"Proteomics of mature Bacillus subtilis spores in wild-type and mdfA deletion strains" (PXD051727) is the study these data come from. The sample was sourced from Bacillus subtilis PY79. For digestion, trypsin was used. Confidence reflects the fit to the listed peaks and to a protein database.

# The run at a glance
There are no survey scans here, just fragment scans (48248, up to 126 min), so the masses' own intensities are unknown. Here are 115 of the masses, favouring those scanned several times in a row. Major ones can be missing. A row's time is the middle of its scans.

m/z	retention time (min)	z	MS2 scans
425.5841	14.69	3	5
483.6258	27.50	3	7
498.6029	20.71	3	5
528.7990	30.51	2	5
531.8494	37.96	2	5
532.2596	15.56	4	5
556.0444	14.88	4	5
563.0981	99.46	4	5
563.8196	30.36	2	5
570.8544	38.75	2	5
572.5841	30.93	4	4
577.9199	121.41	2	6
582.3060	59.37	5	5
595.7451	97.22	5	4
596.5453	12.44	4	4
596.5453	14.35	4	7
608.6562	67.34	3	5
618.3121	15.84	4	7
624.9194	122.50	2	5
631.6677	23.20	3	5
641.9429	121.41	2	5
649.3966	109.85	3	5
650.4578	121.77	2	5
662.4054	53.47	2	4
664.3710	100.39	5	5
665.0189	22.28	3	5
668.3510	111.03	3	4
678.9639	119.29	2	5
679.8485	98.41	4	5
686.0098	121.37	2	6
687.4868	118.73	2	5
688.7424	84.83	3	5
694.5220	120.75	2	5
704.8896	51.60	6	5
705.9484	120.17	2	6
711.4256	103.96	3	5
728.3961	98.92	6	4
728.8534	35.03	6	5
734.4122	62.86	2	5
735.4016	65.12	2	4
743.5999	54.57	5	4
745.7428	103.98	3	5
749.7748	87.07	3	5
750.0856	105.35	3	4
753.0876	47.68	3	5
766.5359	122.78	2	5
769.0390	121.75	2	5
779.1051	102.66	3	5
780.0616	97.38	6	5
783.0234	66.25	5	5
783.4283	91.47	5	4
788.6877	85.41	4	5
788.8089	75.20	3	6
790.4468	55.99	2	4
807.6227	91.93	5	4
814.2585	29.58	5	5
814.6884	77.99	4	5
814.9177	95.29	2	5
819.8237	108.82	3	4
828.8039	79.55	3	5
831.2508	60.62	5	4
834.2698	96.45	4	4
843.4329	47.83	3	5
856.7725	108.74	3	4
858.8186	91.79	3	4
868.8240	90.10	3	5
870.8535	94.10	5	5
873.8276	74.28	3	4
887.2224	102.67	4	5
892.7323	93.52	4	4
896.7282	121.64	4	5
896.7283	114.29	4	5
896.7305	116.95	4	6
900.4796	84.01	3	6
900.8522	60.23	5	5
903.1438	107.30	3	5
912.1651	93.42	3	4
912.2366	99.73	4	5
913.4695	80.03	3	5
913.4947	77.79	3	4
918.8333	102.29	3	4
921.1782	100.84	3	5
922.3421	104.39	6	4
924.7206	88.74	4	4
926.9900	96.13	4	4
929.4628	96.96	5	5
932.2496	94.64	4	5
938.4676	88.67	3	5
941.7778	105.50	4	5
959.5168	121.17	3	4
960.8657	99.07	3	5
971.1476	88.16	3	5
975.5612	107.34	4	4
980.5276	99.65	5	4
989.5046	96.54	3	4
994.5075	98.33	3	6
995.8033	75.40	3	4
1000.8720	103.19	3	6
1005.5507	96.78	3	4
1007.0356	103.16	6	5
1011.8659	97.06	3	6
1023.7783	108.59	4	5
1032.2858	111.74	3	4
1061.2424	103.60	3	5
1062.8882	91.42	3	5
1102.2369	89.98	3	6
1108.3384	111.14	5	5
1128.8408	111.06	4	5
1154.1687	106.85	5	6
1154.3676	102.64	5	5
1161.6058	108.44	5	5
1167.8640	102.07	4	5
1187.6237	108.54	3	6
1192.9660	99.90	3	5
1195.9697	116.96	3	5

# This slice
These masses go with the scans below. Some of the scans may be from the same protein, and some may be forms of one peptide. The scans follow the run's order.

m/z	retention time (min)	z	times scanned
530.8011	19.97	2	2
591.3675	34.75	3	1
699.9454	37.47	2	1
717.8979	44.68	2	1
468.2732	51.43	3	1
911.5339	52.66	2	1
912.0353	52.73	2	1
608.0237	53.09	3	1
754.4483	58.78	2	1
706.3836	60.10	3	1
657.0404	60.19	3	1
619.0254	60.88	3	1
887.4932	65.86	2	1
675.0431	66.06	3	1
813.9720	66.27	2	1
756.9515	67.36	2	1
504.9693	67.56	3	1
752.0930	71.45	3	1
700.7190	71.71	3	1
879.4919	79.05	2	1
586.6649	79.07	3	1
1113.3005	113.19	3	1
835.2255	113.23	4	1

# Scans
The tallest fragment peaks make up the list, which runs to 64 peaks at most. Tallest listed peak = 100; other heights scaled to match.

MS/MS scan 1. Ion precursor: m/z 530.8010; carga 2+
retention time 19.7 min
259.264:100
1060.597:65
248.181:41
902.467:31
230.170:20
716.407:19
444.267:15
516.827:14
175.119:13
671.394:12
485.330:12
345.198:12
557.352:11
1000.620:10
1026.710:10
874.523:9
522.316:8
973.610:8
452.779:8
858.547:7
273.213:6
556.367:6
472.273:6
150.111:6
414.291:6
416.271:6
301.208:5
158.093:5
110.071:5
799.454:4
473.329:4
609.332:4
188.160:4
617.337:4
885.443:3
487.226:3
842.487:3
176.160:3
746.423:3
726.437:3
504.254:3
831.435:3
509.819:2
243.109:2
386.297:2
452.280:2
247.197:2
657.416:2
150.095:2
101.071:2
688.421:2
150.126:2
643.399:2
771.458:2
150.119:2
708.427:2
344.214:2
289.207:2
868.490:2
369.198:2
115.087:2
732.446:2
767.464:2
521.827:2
Identified fragments: 175.119 y1, 504.254 y4, 617.337 y5, 716.407 y6, 345.198 b1, 444.267 b2, 557.352 b3, 671.394 b4, 799.454 b5, 158.093 y1-NH3, 487.226 y4-NH3, 416.271 a2, 643.399 a4, 771.458 a5, 1060.597 p, 101.071 immonium Q, 230.170 intact tag
Plausible peptides:
#1 [TMT6plex]-DVINQSR (near certain)

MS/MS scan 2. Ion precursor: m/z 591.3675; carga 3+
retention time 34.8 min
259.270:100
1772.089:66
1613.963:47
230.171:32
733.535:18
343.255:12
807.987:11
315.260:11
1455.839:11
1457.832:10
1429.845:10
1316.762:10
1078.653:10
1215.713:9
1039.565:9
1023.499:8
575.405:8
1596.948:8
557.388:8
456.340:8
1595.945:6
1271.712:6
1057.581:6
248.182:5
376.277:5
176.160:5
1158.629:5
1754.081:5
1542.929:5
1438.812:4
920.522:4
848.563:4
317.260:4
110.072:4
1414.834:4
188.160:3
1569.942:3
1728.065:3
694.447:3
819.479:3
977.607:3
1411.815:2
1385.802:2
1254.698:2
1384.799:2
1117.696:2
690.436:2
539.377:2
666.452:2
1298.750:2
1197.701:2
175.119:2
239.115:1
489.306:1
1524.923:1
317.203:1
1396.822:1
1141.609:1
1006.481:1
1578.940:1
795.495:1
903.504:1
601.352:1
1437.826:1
Identified fragments: 376.277 y1, 733.535 y2, 848.563 y3, 977.607 y4, 489.306 y4++, 1078.653 y5, 1215.713 y6, 1316.762 y7, 1429.845 y8, 343.255 b1, 456.340 b2, 557.388 b3, 694.447 b4, 795.495 b5, 1039.565 b7, 1396.822 b8, 1197.701 y6-H2O, 1298.750 y7-H2O, 539.377 b3-H2O, 315.260 a1, 666.452 a4, 1772.089 p, 110.072 immonium H, 230.171 intact tag
Plausible peptides:
#1 [TMT6plex]-ILTHTEDK[TMT6plex]K[TMT6plex] (near certain)

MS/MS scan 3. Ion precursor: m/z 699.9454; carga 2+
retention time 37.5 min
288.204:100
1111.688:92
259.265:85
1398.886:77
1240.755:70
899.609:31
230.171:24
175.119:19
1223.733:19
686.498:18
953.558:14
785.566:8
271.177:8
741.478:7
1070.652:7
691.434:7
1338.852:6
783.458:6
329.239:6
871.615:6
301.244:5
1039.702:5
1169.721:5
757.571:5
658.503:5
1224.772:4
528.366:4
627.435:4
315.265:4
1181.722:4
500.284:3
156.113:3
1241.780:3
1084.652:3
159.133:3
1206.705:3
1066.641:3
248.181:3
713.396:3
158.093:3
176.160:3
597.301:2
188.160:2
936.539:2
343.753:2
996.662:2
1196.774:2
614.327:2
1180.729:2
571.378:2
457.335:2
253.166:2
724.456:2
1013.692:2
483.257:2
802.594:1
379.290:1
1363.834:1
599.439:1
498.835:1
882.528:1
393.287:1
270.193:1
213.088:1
Identified fragments: 175.119 y1, 288.204 y2, 500.284 y4, 614.327 y5, 713.396 y6, 1070.652 y7, 329.239 b1, 686.498 b2, 785.566 b3, 899.609 b4, 996.662 b5, 498.835 b5++, 1111.688 b6, 1224.772 b7, 158.093 y1-NH3, 270.193 y2-H2O, 271.177 y2-NH3, 483.257 y4-NH3, 597.301 y5-NH3, 301.244 a1, 658.503 a2, 757.571 a3, 871.615 a4, 1196.774 a7, 691.434 p-NH3++, 1398.886 p, 213.088 int. PD, 457.335 int. K[TMT6plex]V, 571.378 int. K[TMT6plex]VN, 230.171 intact tag
Plausible peptides:
#1 [TMT6plex]-VK[TMT6plex]VNPDLR (near certain)

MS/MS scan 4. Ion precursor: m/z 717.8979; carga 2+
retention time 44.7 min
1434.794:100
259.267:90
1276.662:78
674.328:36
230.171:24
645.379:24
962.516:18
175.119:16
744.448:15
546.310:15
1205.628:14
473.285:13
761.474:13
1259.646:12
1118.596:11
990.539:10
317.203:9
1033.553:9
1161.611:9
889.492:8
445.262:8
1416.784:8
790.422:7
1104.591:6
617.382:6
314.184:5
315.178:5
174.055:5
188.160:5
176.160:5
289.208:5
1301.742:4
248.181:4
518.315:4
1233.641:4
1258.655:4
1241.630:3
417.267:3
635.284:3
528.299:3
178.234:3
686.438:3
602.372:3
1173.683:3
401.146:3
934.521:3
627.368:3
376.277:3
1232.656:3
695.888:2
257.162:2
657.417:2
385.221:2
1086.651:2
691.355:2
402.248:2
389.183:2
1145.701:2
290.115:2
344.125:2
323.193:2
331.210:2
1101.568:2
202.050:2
Identified fragments: 175.119 y1, 331.210 y3, 402.248 y4, 473.285 y5, 691.355 y6, 790.422 y7, 889.492 y8, 990.539 y9, 1118.596 y10, 317.203 b1, 445.262 b2, 546.310 b3, 645.379 b4, 744.448 b5, 962.516 b6, 1033.553 b7, 1104.591 b8, 1161.611 b9, 257.162 y2-NH3, 314.184 y3-NH3, 385.221 y4-NH3, 674.328 y6-NH3, 1101.568 y10-NH3, 528.299 b3-H2O, 627.368 b4-H2O, 289.208 a1, 417.267 a2, 518.315 a3, 617.382 a4, 934.521 a6, 1434.794 p, 389.183 int. VW[Dioxidation]A, 230.171 intact tag
Plausible peptides:
#1 [TMT6plex]-SQTVVW[Dioxidation]AAGVR (very likely)

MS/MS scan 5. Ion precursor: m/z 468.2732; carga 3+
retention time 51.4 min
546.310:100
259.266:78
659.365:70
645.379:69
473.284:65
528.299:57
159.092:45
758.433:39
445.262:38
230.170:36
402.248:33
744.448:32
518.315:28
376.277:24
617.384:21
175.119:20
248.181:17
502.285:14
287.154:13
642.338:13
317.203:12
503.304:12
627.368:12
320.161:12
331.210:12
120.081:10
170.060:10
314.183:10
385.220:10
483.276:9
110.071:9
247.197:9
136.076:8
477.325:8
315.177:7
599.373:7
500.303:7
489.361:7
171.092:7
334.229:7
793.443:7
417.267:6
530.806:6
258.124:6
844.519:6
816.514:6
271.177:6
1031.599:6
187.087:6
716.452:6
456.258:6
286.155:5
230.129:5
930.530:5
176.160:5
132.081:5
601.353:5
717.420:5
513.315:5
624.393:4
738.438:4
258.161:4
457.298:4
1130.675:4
Against scan 4, this peptide measures about 31.98 Da lighter. Recurring here: scan 4's b2, b3, b4, b5, y1, y3, y4 and y5. Shifted by that mass: scan 4's b6 to 930.530, y6 to 659.365, y7 to 758.433.
Identified fragments: 175.119 y1, 331.210 y3, 402.248 y4, 473.284 y5, 659.365 y6, 758.433 y7, 317.203 b1, 445.262 b2, 546.310 b3, 645.379 b4, 744.448 b5, 930.530 b6, 314.183 y3-NH3, 385.220 y4-NH3, 456.258 y5-NH3, 642.338 y6-NH3, 528.299 b3-H2O, 627.368 b4-H2O, 417.267 a2, 518.315 a3, 617.384 a4, 716.452 a5, 230.129 int. WA-CO, 258.124 int. WA, 258.161 int. VW-CO, 286.155 int. VW, 159.092 immonium W, 230.170 intact tag
Plausible peptides:
#1 [TMT6plex]-SQTVVWAAGVR (near certain)

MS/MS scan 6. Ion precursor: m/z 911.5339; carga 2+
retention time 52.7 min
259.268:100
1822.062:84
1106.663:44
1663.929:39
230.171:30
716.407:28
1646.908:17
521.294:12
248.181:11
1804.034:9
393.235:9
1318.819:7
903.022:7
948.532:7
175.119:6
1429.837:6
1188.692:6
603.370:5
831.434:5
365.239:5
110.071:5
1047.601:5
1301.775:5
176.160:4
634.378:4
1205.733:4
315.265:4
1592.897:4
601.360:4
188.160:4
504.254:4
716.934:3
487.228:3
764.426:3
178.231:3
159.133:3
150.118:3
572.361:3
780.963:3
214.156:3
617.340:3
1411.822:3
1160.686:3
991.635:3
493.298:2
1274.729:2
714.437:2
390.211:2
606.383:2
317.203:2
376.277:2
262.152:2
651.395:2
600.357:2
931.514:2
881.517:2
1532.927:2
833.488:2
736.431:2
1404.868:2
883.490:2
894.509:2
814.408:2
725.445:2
Relative to scan 1, the neutral mass is about 761.47 Da heavier. The peaks in common include that scan's y1, y4, y5 and y6. Shifted by that mass: scan 1's b1 to 1106.663 (b5 here), b2 to 1205.733 (b6 here), b3 to 1318.819 (b7 here).
Identified fragments: 175.119 y1, 262.152 y2, 390.211 y3, 504.254 y4, 617.340 y5, 716.407 y6, 831.434 y7, 1188.692 y8, 1301.775 y9, 651.395 y9++, 1429.837 y10, 393.235 b1, 521.294 b2, 634.378 b3, 991.635 b4, 1106.663 b5, 1205.733 b6, 603.370 b6++, 1318.819 b7, 716.934 b8++, 780.963 b9++, 487.228 y4-NH3, 814.408 y7-NH3, 1411.822 y10-H2O, 365.239 a1, 493.298 a2, 606.383 a3, 903.022 p-NH3++, 1822.062 p, 572.361 int. K[TMT6plex]DV, 714.437 int. QIK[TMT6plex]D, 230.171 intact tag
Plausible peptides:
#1 [TMT6plex]-YQIK[TMT6plex]DVINQSR (near certain)

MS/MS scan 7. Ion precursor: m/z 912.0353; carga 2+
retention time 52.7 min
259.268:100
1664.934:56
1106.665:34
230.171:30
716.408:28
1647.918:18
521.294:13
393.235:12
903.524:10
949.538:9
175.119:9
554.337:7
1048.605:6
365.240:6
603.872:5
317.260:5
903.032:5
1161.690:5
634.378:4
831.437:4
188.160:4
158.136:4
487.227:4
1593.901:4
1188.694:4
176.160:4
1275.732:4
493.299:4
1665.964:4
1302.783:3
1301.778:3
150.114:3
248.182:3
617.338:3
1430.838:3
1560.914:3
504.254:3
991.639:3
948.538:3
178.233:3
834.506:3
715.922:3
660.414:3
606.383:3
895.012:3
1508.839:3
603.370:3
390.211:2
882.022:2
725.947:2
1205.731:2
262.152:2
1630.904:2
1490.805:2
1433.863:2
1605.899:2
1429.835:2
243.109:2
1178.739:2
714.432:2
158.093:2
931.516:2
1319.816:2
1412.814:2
Identified fragments: 175.119 y1, 262.152 y2, 390.211 y3, 504.254 y4, 617.338 y5, 716.408 y6, 831.437 y7, 1188.694 y8, 1301.778 y9, 1429.835 y10, 393.235 b1, 521.294 b2, 634.378 b3, 991.639 b4, 1106.665 b5, 1205.731 b6, 603.370 b6++, 1560.914 b9, 158.093 y1-NH3, 487.227 y4-NH3, 1412.814 y10-NH3, 365.240 a1, 493.299 a2, 606.383 a3, 230.171 intact tag, 603.872 b6++ 13C, 1302.783 y9 13C, 1430.838 y10 13C
Plausible peptides:
#1 [TMT6plex]-YQIK[TMT6plex]DVINQSR picked at isotope +1 (near certain)

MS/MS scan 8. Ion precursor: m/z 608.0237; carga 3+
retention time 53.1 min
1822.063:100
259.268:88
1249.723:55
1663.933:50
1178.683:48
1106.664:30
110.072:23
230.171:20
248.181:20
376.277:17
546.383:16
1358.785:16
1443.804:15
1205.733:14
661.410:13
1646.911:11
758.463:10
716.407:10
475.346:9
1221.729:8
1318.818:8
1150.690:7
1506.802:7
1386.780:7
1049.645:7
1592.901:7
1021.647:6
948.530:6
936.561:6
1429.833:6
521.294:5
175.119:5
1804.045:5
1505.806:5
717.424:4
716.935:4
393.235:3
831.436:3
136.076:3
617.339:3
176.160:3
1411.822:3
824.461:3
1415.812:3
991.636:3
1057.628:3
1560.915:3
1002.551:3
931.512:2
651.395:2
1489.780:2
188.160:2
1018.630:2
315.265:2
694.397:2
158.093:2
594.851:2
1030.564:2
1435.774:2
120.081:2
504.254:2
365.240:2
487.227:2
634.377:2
The same neutral mass as scan 6, at another charge and at about the same time. Shared peaks include scan 6's b8++, y1, y4, y5, y6, y7, y9++ and y10.
Identified fragments: 175.119 y1, 504.254 y4, 617.339 y5, 716.407 y6, 831.436 y7, 594.851 y8++, 651.395 y9++, 1429.833 y10, 393.235 b1, 521.294 b2, 634.377 b3, 991.636 b4, 1106.664 b5, 1205.733 b6, 1318.818 b7, 716.935 b8++, 1560.915 b9, 158.093 y1-NH3, 487.227 y4-NH3, 1411.822 y10-H2O, 365.240 a1, 1822.063 p, 136.076 immonium Y, 230.171 intact tag
Plausible peptides:
#1 [TMT6plex]-YQIK[TMT6plex]DVINQSR (near certain)

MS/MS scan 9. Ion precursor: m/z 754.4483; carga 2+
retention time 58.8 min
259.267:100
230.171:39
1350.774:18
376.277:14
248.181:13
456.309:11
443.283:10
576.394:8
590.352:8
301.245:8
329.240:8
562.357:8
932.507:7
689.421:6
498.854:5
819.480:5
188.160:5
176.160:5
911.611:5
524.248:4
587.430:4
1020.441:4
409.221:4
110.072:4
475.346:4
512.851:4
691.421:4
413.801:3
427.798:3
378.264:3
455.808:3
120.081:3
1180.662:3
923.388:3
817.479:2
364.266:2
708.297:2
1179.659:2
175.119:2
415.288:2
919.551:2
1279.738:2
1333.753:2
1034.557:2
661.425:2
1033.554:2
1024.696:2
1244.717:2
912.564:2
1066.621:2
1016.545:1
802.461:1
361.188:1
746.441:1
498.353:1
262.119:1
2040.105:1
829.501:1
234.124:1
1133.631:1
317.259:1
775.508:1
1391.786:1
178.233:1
Identified fragments: 376.277 y1, 475.346 y2, 576.394 y3, 691.421 y4, 819.480 y5, 1179.659 y8, 329.240 b1, 443.283 b2, 590.352 b3, 689.421 b4, 817.479 b5, 932.507 b6, 1033.554 b7, 301.245 a1, 415.288 a2, 562.357 a3, 661.425 a4, 361.188 int. NFV, 120.081 immonium F, 230.171 intact tag, 1034.557 b7 13C, 1180.662 y8 13C
Plausible peptides:
#1 [TMT6plex]-VNFVQDTVK[TMT6plex] (near certain)

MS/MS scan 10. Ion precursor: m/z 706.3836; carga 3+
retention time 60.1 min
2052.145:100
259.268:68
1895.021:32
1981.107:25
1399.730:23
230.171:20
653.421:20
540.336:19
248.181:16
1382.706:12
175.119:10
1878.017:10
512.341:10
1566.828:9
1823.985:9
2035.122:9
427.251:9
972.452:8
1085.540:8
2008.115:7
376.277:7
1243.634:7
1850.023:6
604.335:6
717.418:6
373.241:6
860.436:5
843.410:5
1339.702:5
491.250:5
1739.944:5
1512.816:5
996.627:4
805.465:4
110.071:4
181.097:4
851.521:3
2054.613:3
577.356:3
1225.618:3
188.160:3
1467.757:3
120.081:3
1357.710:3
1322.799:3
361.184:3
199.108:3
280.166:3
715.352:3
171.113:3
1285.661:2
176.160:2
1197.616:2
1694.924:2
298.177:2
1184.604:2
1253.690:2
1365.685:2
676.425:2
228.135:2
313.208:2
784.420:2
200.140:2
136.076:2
Identified fragments: 175.119 y1, 361.184 y3, 181.097 y3++, 860.436 y7, 1399.730 y12, 1512.816 y13, 1739.944 y15, 491.250 b2, 604.335 b3, 717.418 b4, 715.352 y6-NH3, 843.410 y7-NH3, 972.452 y8-NH3, 1085.540 y9-NH3, 1184.604 y10-NH3, 1285.661 y11-NH3, 1382.706 y12-NH3, 427.251 b2-CH4SO, 540.336 b3-CH4SO, 653.421 b4-CH4SO, 851.521 b6-CH4SO, 230.171 intact tag
Plausible peptides:
#1 [TMT6plex]-M[Oxidation]NLIPTVIEQTNRGER picked at isotope +1 (very likely)

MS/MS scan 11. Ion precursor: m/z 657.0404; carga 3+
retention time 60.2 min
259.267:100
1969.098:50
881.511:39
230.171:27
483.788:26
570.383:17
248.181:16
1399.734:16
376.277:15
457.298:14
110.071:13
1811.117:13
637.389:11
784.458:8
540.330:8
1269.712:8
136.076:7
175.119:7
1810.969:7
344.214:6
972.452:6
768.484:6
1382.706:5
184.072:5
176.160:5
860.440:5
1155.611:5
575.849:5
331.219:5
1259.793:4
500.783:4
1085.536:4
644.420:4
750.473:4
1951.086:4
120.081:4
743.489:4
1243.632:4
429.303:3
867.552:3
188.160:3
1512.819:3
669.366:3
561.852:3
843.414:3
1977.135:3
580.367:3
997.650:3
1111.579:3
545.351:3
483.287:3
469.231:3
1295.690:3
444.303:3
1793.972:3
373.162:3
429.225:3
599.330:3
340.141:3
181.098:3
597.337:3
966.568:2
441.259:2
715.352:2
Identified fragments: 175.119 y1, 181.098 y3++, 860.440 y7, 1399.734 y12, 1512.819 y13, 344.214 b1, 457.298 b2, 570.383 b3, 768.484 b5, 867.552 b6, 715.352 y6-NH3, 843.414 y7-NH3, 972.452 y8-NH3, 1085.536 y9-NH3, 1382.706 y12-NH3, 750.473 b5-H2O, 429.303 a2, 1969.098 p, 230.171 intact tag
Plausible peptides:
#1 [TMT6plex]-NLIPTVIEQTNRGER (near certain)

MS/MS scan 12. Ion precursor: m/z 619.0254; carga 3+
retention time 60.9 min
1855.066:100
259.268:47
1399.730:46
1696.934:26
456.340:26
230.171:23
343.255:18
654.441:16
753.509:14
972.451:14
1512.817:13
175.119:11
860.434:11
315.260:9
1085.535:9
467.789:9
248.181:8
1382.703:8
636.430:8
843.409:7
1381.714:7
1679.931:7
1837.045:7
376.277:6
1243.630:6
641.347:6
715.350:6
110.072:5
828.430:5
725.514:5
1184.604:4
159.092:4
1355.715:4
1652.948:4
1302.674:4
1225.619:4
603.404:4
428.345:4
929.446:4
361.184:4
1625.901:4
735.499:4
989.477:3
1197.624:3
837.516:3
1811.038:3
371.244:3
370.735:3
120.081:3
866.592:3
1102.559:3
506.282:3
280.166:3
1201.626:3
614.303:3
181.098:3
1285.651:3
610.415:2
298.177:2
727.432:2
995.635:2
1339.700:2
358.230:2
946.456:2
Against scan 11, this peptide measures about 114.05 Da lighter. Recurring here: scan 11's y1, y3++, y7, y12 and y13. Moved by the same mass: scan 11's b2 to 343.255 (b1 here), b3 to 456.340 (b2 here), b5 to 654.441 (b4 here), b6 to 753.509 (b5 here).
Identified fragments: 175.119 y1, 361.184 y3, 181.098 y3++, 860.434 y7, 989.477 y8, 1102.559 y9, 1201.626 y10, 1302.674 y11, 1399.730 y12, 1512.817 y13, 343.255 b1, 456.340 b2, 654.441 b4, 753.509 b5, 866.592 b6, 995.635 b7, 614.303 y5-NH3, 715.350 y6-NH3, 843.409 y7-NH3, 972.451 y8-NH3, 1085.535 y9-NH3, 1184.604 y10-NH3, 1285.651 y11-NH3, 1381.714 y12-H2O, 1382.703 y12-NH3, 636.430 b4-H2O, 735.499 b5-H2O, 315.260 a1, 428.345 a2, 725.514 a5, 1855.066 p, 280.166 int. PTV-H2O, 298.177 int. PTV, 230.171 intact tag
Plausible peptides:
#1 [TMT6plex]-LIPTVIEQTNRGER (near certain)

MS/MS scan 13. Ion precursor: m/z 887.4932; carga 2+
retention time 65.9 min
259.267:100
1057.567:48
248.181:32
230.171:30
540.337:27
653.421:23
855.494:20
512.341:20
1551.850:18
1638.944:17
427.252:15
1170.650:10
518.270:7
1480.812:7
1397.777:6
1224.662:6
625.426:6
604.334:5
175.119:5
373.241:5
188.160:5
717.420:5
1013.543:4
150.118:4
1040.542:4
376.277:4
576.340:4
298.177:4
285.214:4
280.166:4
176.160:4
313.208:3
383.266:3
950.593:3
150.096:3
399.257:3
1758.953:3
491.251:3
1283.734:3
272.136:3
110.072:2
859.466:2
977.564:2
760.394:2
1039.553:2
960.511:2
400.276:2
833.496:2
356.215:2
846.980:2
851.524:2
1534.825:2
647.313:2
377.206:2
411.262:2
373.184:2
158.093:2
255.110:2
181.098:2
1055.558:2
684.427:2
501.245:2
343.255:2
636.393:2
Identified fragments: 175.119 y1, 518.270 y4, 647.313 y5, 760.394 y6, 859.466 y7, 960.511 y8, 1057.567 y9, 1170.650 y10, 1283.734 y11, 1397.777 y12, 377.206 b1, 491.251 b2, 604.334 b3, 717.420 b4, 158.093 y1-NH3, 272.136 y2-NH3, 373.184 y3-NH3, 501.245 y4-NH3, 1039.553 y9-H2O, 1040.542 y9-NH3, 427.252 b2-CH4SO, 540.337 b3-CH4SO, 653.421 b4-CH4SO, 851.524 b6-CH4SO, 950.593 b7-CH4SO, 576.340 a3, 855.494 p-CH4SO++, 280.166 int. PTV-H2O, 298.177 int. PTV, 411.262 int. IPTV, 230.171 intact tag
Plausible peptides:
#1 [TMT6plex]-M[Oxidation]NLIPTVIEQTNR (near certain)

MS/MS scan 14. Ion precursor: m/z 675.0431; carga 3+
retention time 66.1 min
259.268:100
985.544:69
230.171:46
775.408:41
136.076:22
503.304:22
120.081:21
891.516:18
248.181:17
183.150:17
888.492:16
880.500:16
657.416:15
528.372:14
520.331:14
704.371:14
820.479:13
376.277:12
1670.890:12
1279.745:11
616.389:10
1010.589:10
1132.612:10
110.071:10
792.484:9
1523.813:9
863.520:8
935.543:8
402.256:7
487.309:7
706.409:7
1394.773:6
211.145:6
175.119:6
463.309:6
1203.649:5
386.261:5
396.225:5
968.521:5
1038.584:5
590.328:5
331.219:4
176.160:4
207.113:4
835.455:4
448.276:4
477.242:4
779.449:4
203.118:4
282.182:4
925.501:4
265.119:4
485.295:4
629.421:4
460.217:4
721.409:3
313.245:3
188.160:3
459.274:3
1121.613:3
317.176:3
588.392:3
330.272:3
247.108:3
Identified fragments: 175.119 y1, 477.242 y4, 590.328 y5, 704.371 y6, 775.408 y7, 888.492 y8, 985.544 y9, 1132.612 y10, 1203.649 y11, 528.372 b3, 657.416 b4, 820.479 b5, 891.516 b6, 1038.584 b7, 460.217 y4-NH3, 968.521 y9-NH3, 629.421 a4, 792.484 a5, 863.520 a6, 1010.589 a7, 282.182 int. PIA, 396.225 int. PIAN, 721.409 int. K[TMT6plex]EYA, 120.081 immonium F, 136.076 immonium Y, 230.171 intact tag
Plausible peptides:
#1 GLK[TMT6plex]EYAFPIANINTSR (near certain)

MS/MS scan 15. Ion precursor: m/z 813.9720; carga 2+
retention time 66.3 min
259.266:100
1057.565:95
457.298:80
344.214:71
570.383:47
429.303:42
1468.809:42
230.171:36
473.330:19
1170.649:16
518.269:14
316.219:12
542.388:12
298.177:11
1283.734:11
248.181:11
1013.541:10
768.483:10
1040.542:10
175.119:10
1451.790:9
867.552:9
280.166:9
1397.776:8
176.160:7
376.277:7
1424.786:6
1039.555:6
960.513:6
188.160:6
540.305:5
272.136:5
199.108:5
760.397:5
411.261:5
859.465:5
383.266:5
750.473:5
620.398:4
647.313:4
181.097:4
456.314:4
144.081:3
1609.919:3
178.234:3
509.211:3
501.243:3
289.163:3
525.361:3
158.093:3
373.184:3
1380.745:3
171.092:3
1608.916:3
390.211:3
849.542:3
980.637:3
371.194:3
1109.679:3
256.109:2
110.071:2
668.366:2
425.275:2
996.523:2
Against scan 11, this peptide measures about 342.17 Da lighter. The peaks in common include scan 11's b1, b2, b3, b5, b6 and y1. Shifted by that mass: that scan's y7 to 518.269 (y4 here), y12 to 1057.565 (y9 here), y13 to 1170.649 (y10 here).
Identified fragments: 175.119 y1, 289.163 y2, 390.211 y3, 518.269 y4, 647.313 y5, 760.397 y6, 859.465 y7, 960.513 y8, 1057.565 y9, 1170.649 y10, 1283.734 y11, 344.214 b1, 457.298 b2, 570.383 b3, 768.483 b5, 867.552 b6, 980.637 b7, 1109.679 b8, 158.093 y1-NH3, 272.136 y2-NH3, 373.184 y3-NH3, 501.243 y4-NH3, 1039.555 y9-H2O, 1040.542 y9-NH3, 750.473 b5-H2O, 849.542 b6-H2O, 316.219 a1, 429.303 a2, 542.388 a3, 181.097 int. PT-H2O, 199.108 int. PT, 280.166 int. PTV-H2O, 298.177 int. PTV, 371.194 int. IEQ, 411.261 int. IPTV, 425.275 int. LIPT, 540.305 int. PTVIE, 668.366 int. PTVIEQ, 230.171 intact tag
Plausible peptides:
#1 [TMT6plex]-NLIPTVIEQTNR (near certain)

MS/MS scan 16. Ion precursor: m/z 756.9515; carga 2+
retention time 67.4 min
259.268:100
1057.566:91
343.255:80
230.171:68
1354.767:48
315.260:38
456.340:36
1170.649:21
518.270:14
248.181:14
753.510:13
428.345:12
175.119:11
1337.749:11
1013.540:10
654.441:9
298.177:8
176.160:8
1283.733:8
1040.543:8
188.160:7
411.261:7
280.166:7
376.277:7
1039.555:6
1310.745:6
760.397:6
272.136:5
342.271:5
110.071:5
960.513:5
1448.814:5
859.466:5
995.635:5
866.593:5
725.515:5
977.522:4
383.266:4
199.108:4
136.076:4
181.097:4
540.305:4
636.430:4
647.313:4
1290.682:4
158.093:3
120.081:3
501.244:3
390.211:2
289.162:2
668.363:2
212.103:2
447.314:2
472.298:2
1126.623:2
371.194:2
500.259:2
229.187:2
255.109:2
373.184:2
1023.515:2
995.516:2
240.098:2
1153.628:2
Against scan 15, the neutral mass is about 114.04 Da lighter. Shared peaks include that scan's y3, y4, y5, y6, y7, y8, y9 and y10. Moved by the same mass: scan 15's b2 to 343.255 (b1 here), b3 to 456.340 (b2 here), b5 to 654.441 (b4 here), b6 to 753.510 (b5 here), b7 to 866.593 (b6 here).
Identified fragments: 175.119 y1, 289.162 y2, 390.211 y3, 518.270 y4, 647.313 y5, 760.397 y6, 859.466 y7, 960.513 y8, 1057.566 y9, 1170.649 y10, 343.255 b1, 456.340 b2, 654.441 b4, 753.510 b5, 866.593 b6, 995.635 b7, 158.093 y1-NH3, 272.136 y2-NH3, 373.184 y3-NH3, 500.259 y4-H2O, 501.244 y4-NH3, 1039.555 y9-H2O, 1040.543 y9-NH3, 1153.628 y10-NH3, 636.430 b4-H2O, 315.260 a1, 428.345 a2, 725.515 a5, 181.097 int. PT-H2O, 199.108 int. PT, 280.166 int. PTV-H2O, 298.177 int. PTV, 371.194 int. IEQ, 411.261 int. IPTV, 540.305 int. PTVIE, 668.363 int. PTVIEQ, 230.171 intact tag
Plausible peptides:
#1 [TMT6plex]-LIPTVIEQTNR (near certain)

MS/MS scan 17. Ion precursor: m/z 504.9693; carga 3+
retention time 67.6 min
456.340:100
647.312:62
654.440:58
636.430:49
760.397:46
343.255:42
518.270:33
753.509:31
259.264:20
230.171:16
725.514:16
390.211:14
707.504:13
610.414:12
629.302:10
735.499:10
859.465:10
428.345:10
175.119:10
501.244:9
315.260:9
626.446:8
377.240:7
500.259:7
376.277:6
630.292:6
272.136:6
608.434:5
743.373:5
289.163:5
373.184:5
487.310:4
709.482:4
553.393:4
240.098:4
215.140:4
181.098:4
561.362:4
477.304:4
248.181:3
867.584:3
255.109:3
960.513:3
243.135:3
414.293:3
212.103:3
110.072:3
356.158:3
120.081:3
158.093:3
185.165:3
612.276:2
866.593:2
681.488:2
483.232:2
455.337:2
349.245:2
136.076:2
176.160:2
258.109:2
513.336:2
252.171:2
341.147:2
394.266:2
Same neutral mass as scan 16, in a different charge state and at about the same time. Recurring here: that scan's y1, y2, y3, y4, y5, y6, y7 and y8.
Identified fragments: 175.119 y1, 289.163 y2, 390.211 y3, 518.270 y4, 647.312 y5, 760.397 y6, 859.465 y7, 960.513 y8, 343.255 b1, 456.340 b2, 553.393 b3, 654.440 b4, 753.509 b5, 866.593 b6, 158.093 y1-NH3, 272.136 y2-NH3, 373.184 y3-NH3, 500.259 y4-H2O, 501.244 y4-NH3, 629.302 y5-H2O, 630.292 y5-NH3, 743.373 y6-NH3, 636.430 b4-H2O, 735.499 b5-H2O, 315.260 a1, 428.345 a2, 626.446 a4, 725.514 a5, 215.140 int. IE-CO, 240.098 int. EQ-H2O, 243.135 int. IE, 258.109 int. EQ, 230.171 intact tag
Plausible peptides:
#1 [TMT6plex]-LIPTVIEQTNR (near certain)

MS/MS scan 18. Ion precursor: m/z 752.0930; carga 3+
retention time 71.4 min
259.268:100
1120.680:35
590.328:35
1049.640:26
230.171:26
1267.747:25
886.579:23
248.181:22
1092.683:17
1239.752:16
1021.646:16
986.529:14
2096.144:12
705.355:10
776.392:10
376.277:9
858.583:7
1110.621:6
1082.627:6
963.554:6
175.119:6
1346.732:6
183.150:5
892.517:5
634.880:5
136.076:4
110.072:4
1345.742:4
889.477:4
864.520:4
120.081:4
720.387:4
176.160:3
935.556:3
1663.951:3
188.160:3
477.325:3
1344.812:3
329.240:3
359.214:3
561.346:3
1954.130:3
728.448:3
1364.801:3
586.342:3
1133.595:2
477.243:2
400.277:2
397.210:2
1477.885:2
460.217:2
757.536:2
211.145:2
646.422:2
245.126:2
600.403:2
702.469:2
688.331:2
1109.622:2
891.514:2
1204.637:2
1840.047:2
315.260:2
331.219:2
Identified fragments: 175.119 y1, 477.243 y4, 590.328 y5, 705.355 y6, 776.392 y7, 889.477 y8, 986.529 y9, 1133.595 y10, 1204.637 y11, 400.277 b2, 757.536 b3, 886.579 b4, 1049.640 b5, 1120.680 b6, 1267.747 b7, 1364.801 b8, 1477.885 b9, 1663.951 b11, 245.126 y2-NH3, 460.217 y4-NH3, 688.331 y6-NH3, 858.583 a4, 1021.646 a5, 1092.683 a6, 1239.752 a7, 397.210 int. PIAN[Deamidated], 120.081 immonium F, 136.076 immonium Y, 230.171 intact tag
Plausible peptides:
#1 [TMT6plex]-GLK[TMT6plex]EYAFPIAN[Deamidated]INTSR picked at isotope +1 (very likely)

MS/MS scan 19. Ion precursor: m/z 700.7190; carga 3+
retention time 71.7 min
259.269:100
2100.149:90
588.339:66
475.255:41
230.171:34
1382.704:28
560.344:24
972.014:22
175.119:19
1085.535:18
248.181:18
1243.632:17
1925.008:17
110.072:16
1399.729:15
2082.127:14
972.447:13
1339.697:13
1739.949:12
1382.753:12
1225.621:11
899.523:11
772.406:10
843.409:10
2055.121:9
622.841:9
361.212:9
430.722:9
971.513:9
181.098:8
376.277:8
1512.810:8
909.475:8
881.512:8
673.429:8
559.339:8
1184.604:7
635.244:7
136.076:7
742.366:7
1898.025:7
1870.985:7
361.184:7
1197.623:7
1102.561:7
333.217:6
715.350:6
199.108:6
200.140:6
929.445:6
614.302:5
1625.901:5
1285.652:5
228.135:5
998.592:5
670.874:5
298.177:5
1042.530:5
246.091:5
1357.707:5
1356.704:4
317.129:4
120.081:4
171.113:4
Compared with scan 11, the neutral mass is about 131.04 Da heavier. Shared peaks include scan 11's y1, y3++, y12 and y13. Shifted by that mass: that scan's b1 to 475.255 (b2 here), b2 to 588.339 (b3 here), b5 to 899.523 (b6 here), b6 to 998.592 (b7 here).
Identified fragments: 175.119 y1, 361.184 y3, 181.098 y3++, 430.722 y7++, 1102.561 y9, 1399.729 y12, 1512.810 y13, 1625.901 y14, 361.212 b1, 475.255 b2, 588.339 b3, 899.523 b6, 998.592 b7, 614.302 y5-NH3, 715.350 y6-NH3, 843.409 y7-NH3, 972.447 y8-NH3, 1085.535 y9-NH3, 1184.604 y10-NH3, 1285.652 y11-NH3, 1382.704 y12-NH3, 881.512 b6-H2O, 333.217 a1, 560.344 a3, 2100.149 p, 298.177 int. PTV, 230.171 intact tag
Plausible peptides:
#1 [TMT6plex]-MNLIPTVIEQTNRGER (near certain)

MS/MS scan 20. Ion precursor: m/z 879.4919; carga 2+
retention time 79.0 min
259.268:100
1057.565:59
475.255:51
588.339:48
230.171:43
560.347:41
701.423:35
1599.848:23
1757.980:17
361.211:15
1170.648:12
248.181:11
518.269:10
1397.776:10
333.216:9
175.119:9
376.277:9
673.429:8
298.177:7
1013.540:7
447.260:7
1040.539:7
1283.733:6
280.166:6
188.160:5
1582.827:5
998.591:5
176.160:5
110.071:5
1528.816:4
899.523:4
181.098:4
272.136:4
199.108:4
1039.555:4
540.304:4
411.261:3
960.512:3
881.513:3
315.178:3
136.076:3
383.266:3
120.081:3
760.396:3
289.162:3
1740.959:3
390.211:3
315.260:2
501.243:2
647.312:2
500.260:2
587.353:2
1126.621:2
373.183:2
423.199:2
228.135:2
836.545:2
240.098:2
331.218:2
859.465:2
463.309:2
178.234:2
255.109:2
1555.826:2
Against scan 13, this peptide measures about 16.00 Da lighter. Recurring here: scan 13's y5, y6, y7, y8, y9, y10, y11 and y12. Moved by the same mass: scan 13's b1 to 361.211, b2 to 475.255, b3 to 588.339, b4 to 701.423.
Identified fragments: 175.119 y1, 289.162 y2, 390.211 y3, 518.269 y4, 647.312 y5, 760.396 y6, 859.465 y7, 960.512 y8, 1057.565 y9, 1170.648 y10, 1283.733 y11, 1397.776 y12, 361.211 b1, 475.255 b2, 588.339 b3, 701.423 b4, 899.523 b6, 998.591 b7, 272.136 y2-NH3, 373.183 y3-NH3, 500.260 y4-H2O, 501.243 y4-NH3, 1039.555 y9-H2O, 1040.539 y9-NH3, 881.513 b6-H2O, 333.216 a1, 447.260 a2, 560.347 a3, 673.429 a4, 1757.980 p, 181.098 int. PT-H2O, 199.108 int. PT, 228.135 int. NL, 280.166 int. PTV-H2O, 298.177 int. PTV, 411.261 int. IPTV, 540.304 int. PTVIE, 230.171 intact tag
Plausible peptides:
#1 [TMT6plex]-MNLIPTVIEQTNR (near certain)

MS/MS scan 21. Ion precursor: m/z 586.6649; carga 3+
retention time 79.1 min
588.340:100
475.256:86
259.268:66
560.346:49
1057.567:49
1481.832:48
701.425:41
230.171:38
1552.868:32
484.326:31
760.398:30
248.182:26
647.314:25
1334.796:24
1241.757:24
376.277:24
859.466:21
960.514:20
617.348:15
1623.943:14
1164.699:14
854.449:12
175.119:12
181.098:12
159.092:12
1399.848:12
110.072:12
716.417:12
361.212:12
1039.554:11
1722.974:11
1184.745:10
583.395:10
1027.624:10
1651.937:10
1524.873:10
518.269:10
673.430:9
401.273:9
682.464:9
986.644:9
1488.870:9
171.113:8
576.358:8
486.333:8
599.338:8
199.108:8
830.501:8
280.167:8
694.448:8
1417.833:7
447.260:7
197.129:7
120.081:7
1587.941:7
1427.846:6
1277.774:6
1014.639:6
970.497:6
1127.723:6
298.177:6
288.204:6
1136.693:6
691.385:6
Same neutral mass as scan 20, in a different charge state and at about the same time. Recurring here: scan 20's b4, y1, y4, y5, y6, y7, y8 and y9.
Identified fragments: 175.119 y1, 518.269 y4, 647.314 y5, 760.398 y6, 859.466 y7, 960.514 y8, 1057.567 y9, 361.212 b1, 475.256 b2, 588.340 b3, 701.425 b4, 1039.554 y9-H2O, 447.260 a2, 560.346 a3, 673.430 a4, 171.113 int. PT-CO, 181.098 int. PT-H2O, 199.108 int. PT, 280.167 int. PTV-H2O, 298.177 int. PTV, 230.171 intact tag
Plausible peptides:
#1 [TMT6plex]-MNLIPTVIEQTNR (near certain)

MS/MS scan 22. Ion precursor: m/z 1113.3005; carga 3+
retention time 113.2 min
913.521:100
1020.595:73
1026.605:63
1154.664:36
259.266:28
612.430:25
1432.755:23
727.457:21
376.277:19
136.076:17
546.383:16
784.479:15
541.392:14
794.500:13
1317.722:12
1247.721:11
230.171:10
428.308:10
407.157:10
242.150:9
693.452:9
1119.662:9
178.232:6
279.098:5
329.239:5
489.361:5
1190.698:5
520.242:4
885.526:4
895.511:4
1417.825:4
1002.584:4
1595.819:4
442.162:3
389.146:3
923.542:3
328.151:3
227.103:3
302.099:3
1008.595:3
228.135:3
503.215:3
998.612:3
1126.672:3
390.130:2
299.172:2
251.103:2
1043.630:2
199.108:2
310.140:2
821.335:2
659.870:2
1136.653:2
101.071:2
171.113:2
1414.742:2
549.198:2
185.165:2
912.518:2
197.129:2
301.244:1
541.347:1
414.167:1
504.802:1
Identified fragments: 376.277 y1, 489.361 y2, 546.383 y3, 693.452 y4, 794.500 y5, 923.542 y6, 1020.595 y7, 1119.662 y8, 1190.698 y9, 1247.721 y10, 1417.825 y12, 329.239 b1, 428.308 b2, 541.392 b3, 612.430 b4, 727.457 b5, 784.479 b6, 913.521 b7, 1026.605 b8, 1154.664 b9, 1317.722 b10, 1432.755 b11, 1595.819 b12, 1002.584 y7-H2O, 895.511 b7-H2O, 1008.595 b8-H2O, 1136.653 b9-H2O, 1414.742 b11-H2O, 301.244 a1, 885.526 a7, 998.612 a8, 1126.672 a9, 171.113 int. IG, 197.129 int. VP, 199.108 int. PE-CO, 227.103 int. PE, 228.135 int. GLG, 242.150 int. LQ, 251.103 int. YD-CO, 279.098 int. YD, 299.172 int. GLGA, 302.099 int. N[Deamidated]GE, 310.140 int. PET-H2O, 328.151 int. PET, 407.157 int. QYD, 442.162 int. YDY, 520.242 int. LQYD, 101.071 immonium Q, 136.076 immonium Y, 230.171 intact tag
Plausible peptides:
#1 [TMT6plex]-VVLAN[Deamidated]GELQYDYLVIGLGAVPETFGIK[TMT6plex] (near certain)

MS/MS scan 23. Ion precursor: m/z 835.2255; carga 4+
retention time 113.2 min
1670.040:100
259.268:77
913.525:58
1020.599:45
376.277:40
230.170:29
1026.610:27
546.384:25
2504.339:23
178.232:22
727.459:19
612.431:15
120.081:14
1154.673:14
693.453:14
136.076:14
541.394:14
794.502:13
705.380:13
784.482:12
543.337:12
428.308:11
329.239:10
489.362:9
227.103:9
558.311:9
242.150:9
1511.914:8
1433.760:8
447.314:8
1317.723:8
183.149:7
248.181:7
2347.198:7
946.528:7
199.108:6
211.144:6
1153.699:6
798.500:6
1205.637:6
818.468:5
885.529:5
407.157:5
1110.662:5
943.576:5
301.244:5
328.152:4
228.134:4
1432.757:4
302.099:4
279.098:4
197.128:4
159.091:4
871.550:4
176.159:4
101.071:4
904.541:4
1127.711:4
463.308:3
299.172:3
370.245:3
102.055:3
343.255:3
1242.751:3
The same neutral mass as scan 22, in a different charge state and at about the same time. Recurring here: scan 22's b10, b11, y1, y2, y3, y4, y5 and y7.
Identified fragments: 376.277 y1, 489.362 y2, 546.384 y3, 693.453 y4, 794.502 y5, 1020.599 y7, 329.239 b1, 428.308 b2, 541.394 b3, 612.431 b4, 727.459 b5, 784.482 b6, 913.525 b7, 1026.610 b8, 1154.673 b9, 1317.723 b10, 1432.757 b11, 301.244 a1, 885.529 a7, 197.128 int. VP, 199.108 int. PE-CO, 227.103 int. PE, 228.134 int. GLG, 242.150 int. LQ, 279.098 int. YD, 299.172 int. GLGA, 302.099 int. N[Deamidated]GE, 328.152 int. PET, 407.157 int. QYD, 101.071 immonium Q, 102.055 immonium E, 120.081 immonium F, 136.076 immonium Y, 230.170 intact tag
Plausible peptides:
#1 [TMT6plex]-VVLAN[Deamidated]GELQYDYLVIGLGAVPETFGIK[TMT6plex] (near certain)

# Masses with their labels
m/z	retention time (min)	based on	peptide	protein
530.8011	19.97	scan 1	[TMT6plex]-DVINQSR	yumB
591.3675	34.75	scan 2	[TMT6plex]-ILTHTEDK[TMT6plex]K[TMT6plex]	clpP
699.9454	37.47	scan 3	[TMT6plex]-VK[TMT6plex]VNPDLR	yumB
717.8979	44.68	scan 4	[TMT6plex]-SQTVVW[Dioxidation]AAGVR	yumB
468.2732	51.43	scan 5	[TMT6plex]-SQTVVWAAGVR	yumB
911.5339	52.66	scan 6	[TMT6plex]-YQIK[TMT6plex]DVINQSR	yumB
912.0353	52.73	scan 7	[TMT6plex]-YQIK[TMT6plex]DVINQSR picked at isotope +1	yumB
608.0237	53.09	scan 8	[TMT6plex]-YQIK[TMT6plex]DVINQSR	yumB
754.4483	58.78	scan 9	[TMT6plex]-VNFVQDTVK[TMT6plex]	yumB
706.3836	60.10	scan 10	[TMT6plex]-M[Oxidation]NLIPTVIEQTNRGER picked at isotope +1	clpP
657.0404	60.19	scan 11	[TMT6plex]-NLIPTVIEQTNRGER	clpP
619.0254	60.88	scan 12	[TMT6plex]-LIPTVIEQTNRGER	clpP
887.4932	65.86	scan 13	[TMT6plex]-M[Oxidation]NLIPTVIEQTNR	clpP
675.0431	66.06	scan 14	GLK[TMT6plex]EYAFPIANINTSR	yumB
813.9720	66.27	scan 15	[TMT6plex]-NLIPTVIEQTNR	clpP
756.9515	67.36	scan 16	[TMT6plex]-LIPTVIEQTNR	clpP
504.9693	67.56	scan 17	[TMT6plex]-LIPTVIEQTNR	clpP
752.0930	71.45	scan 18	[TMT6plex]-GLK[TMT6plex]EYAFPIAN[Deamidated]INTSR picked at isotope +1	yumB
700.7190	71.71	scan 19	[TMT6plex]-MNLIPTVIEQTNRGER	clpP
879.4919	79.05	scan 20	[TMT6plex]-MNLIPTVIEQTNR	clpP
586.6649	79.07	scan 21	[TMT6plex]-MNLIPTVIEQTNR	clpP
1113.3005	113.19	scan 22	[TMT6plex]-VVLAN[Deamidated]GELQYDYLVIGLGAVPETFGIK[TMT6plex]	yumB
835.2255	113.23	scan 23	[TMT6plex]-VVLAN[Deamidated]GELQYDYLVIGLGAVPETFGIK[TMT6plex]	yumB

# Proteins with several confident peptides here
- Scans 1, 3, 4, 5, 6, 7, 8, 9, 14, 18, 22 and 23: 7 peptides of NADH dehydrogenase-like protein YumB (yumB, O05267). These scans cover residues 65-84, 93-135, 257-267 and 284-291 of its 406 residues.
- Scans 2, 10, 11, 12, 13, 15, 16, 17, 19, 20 and 21: 7 peptides of ATP-dependent Clp protease proteolytic subunit (clpP, P80244). These scans cover residues 1-16 and 189-197 of its 197 residues.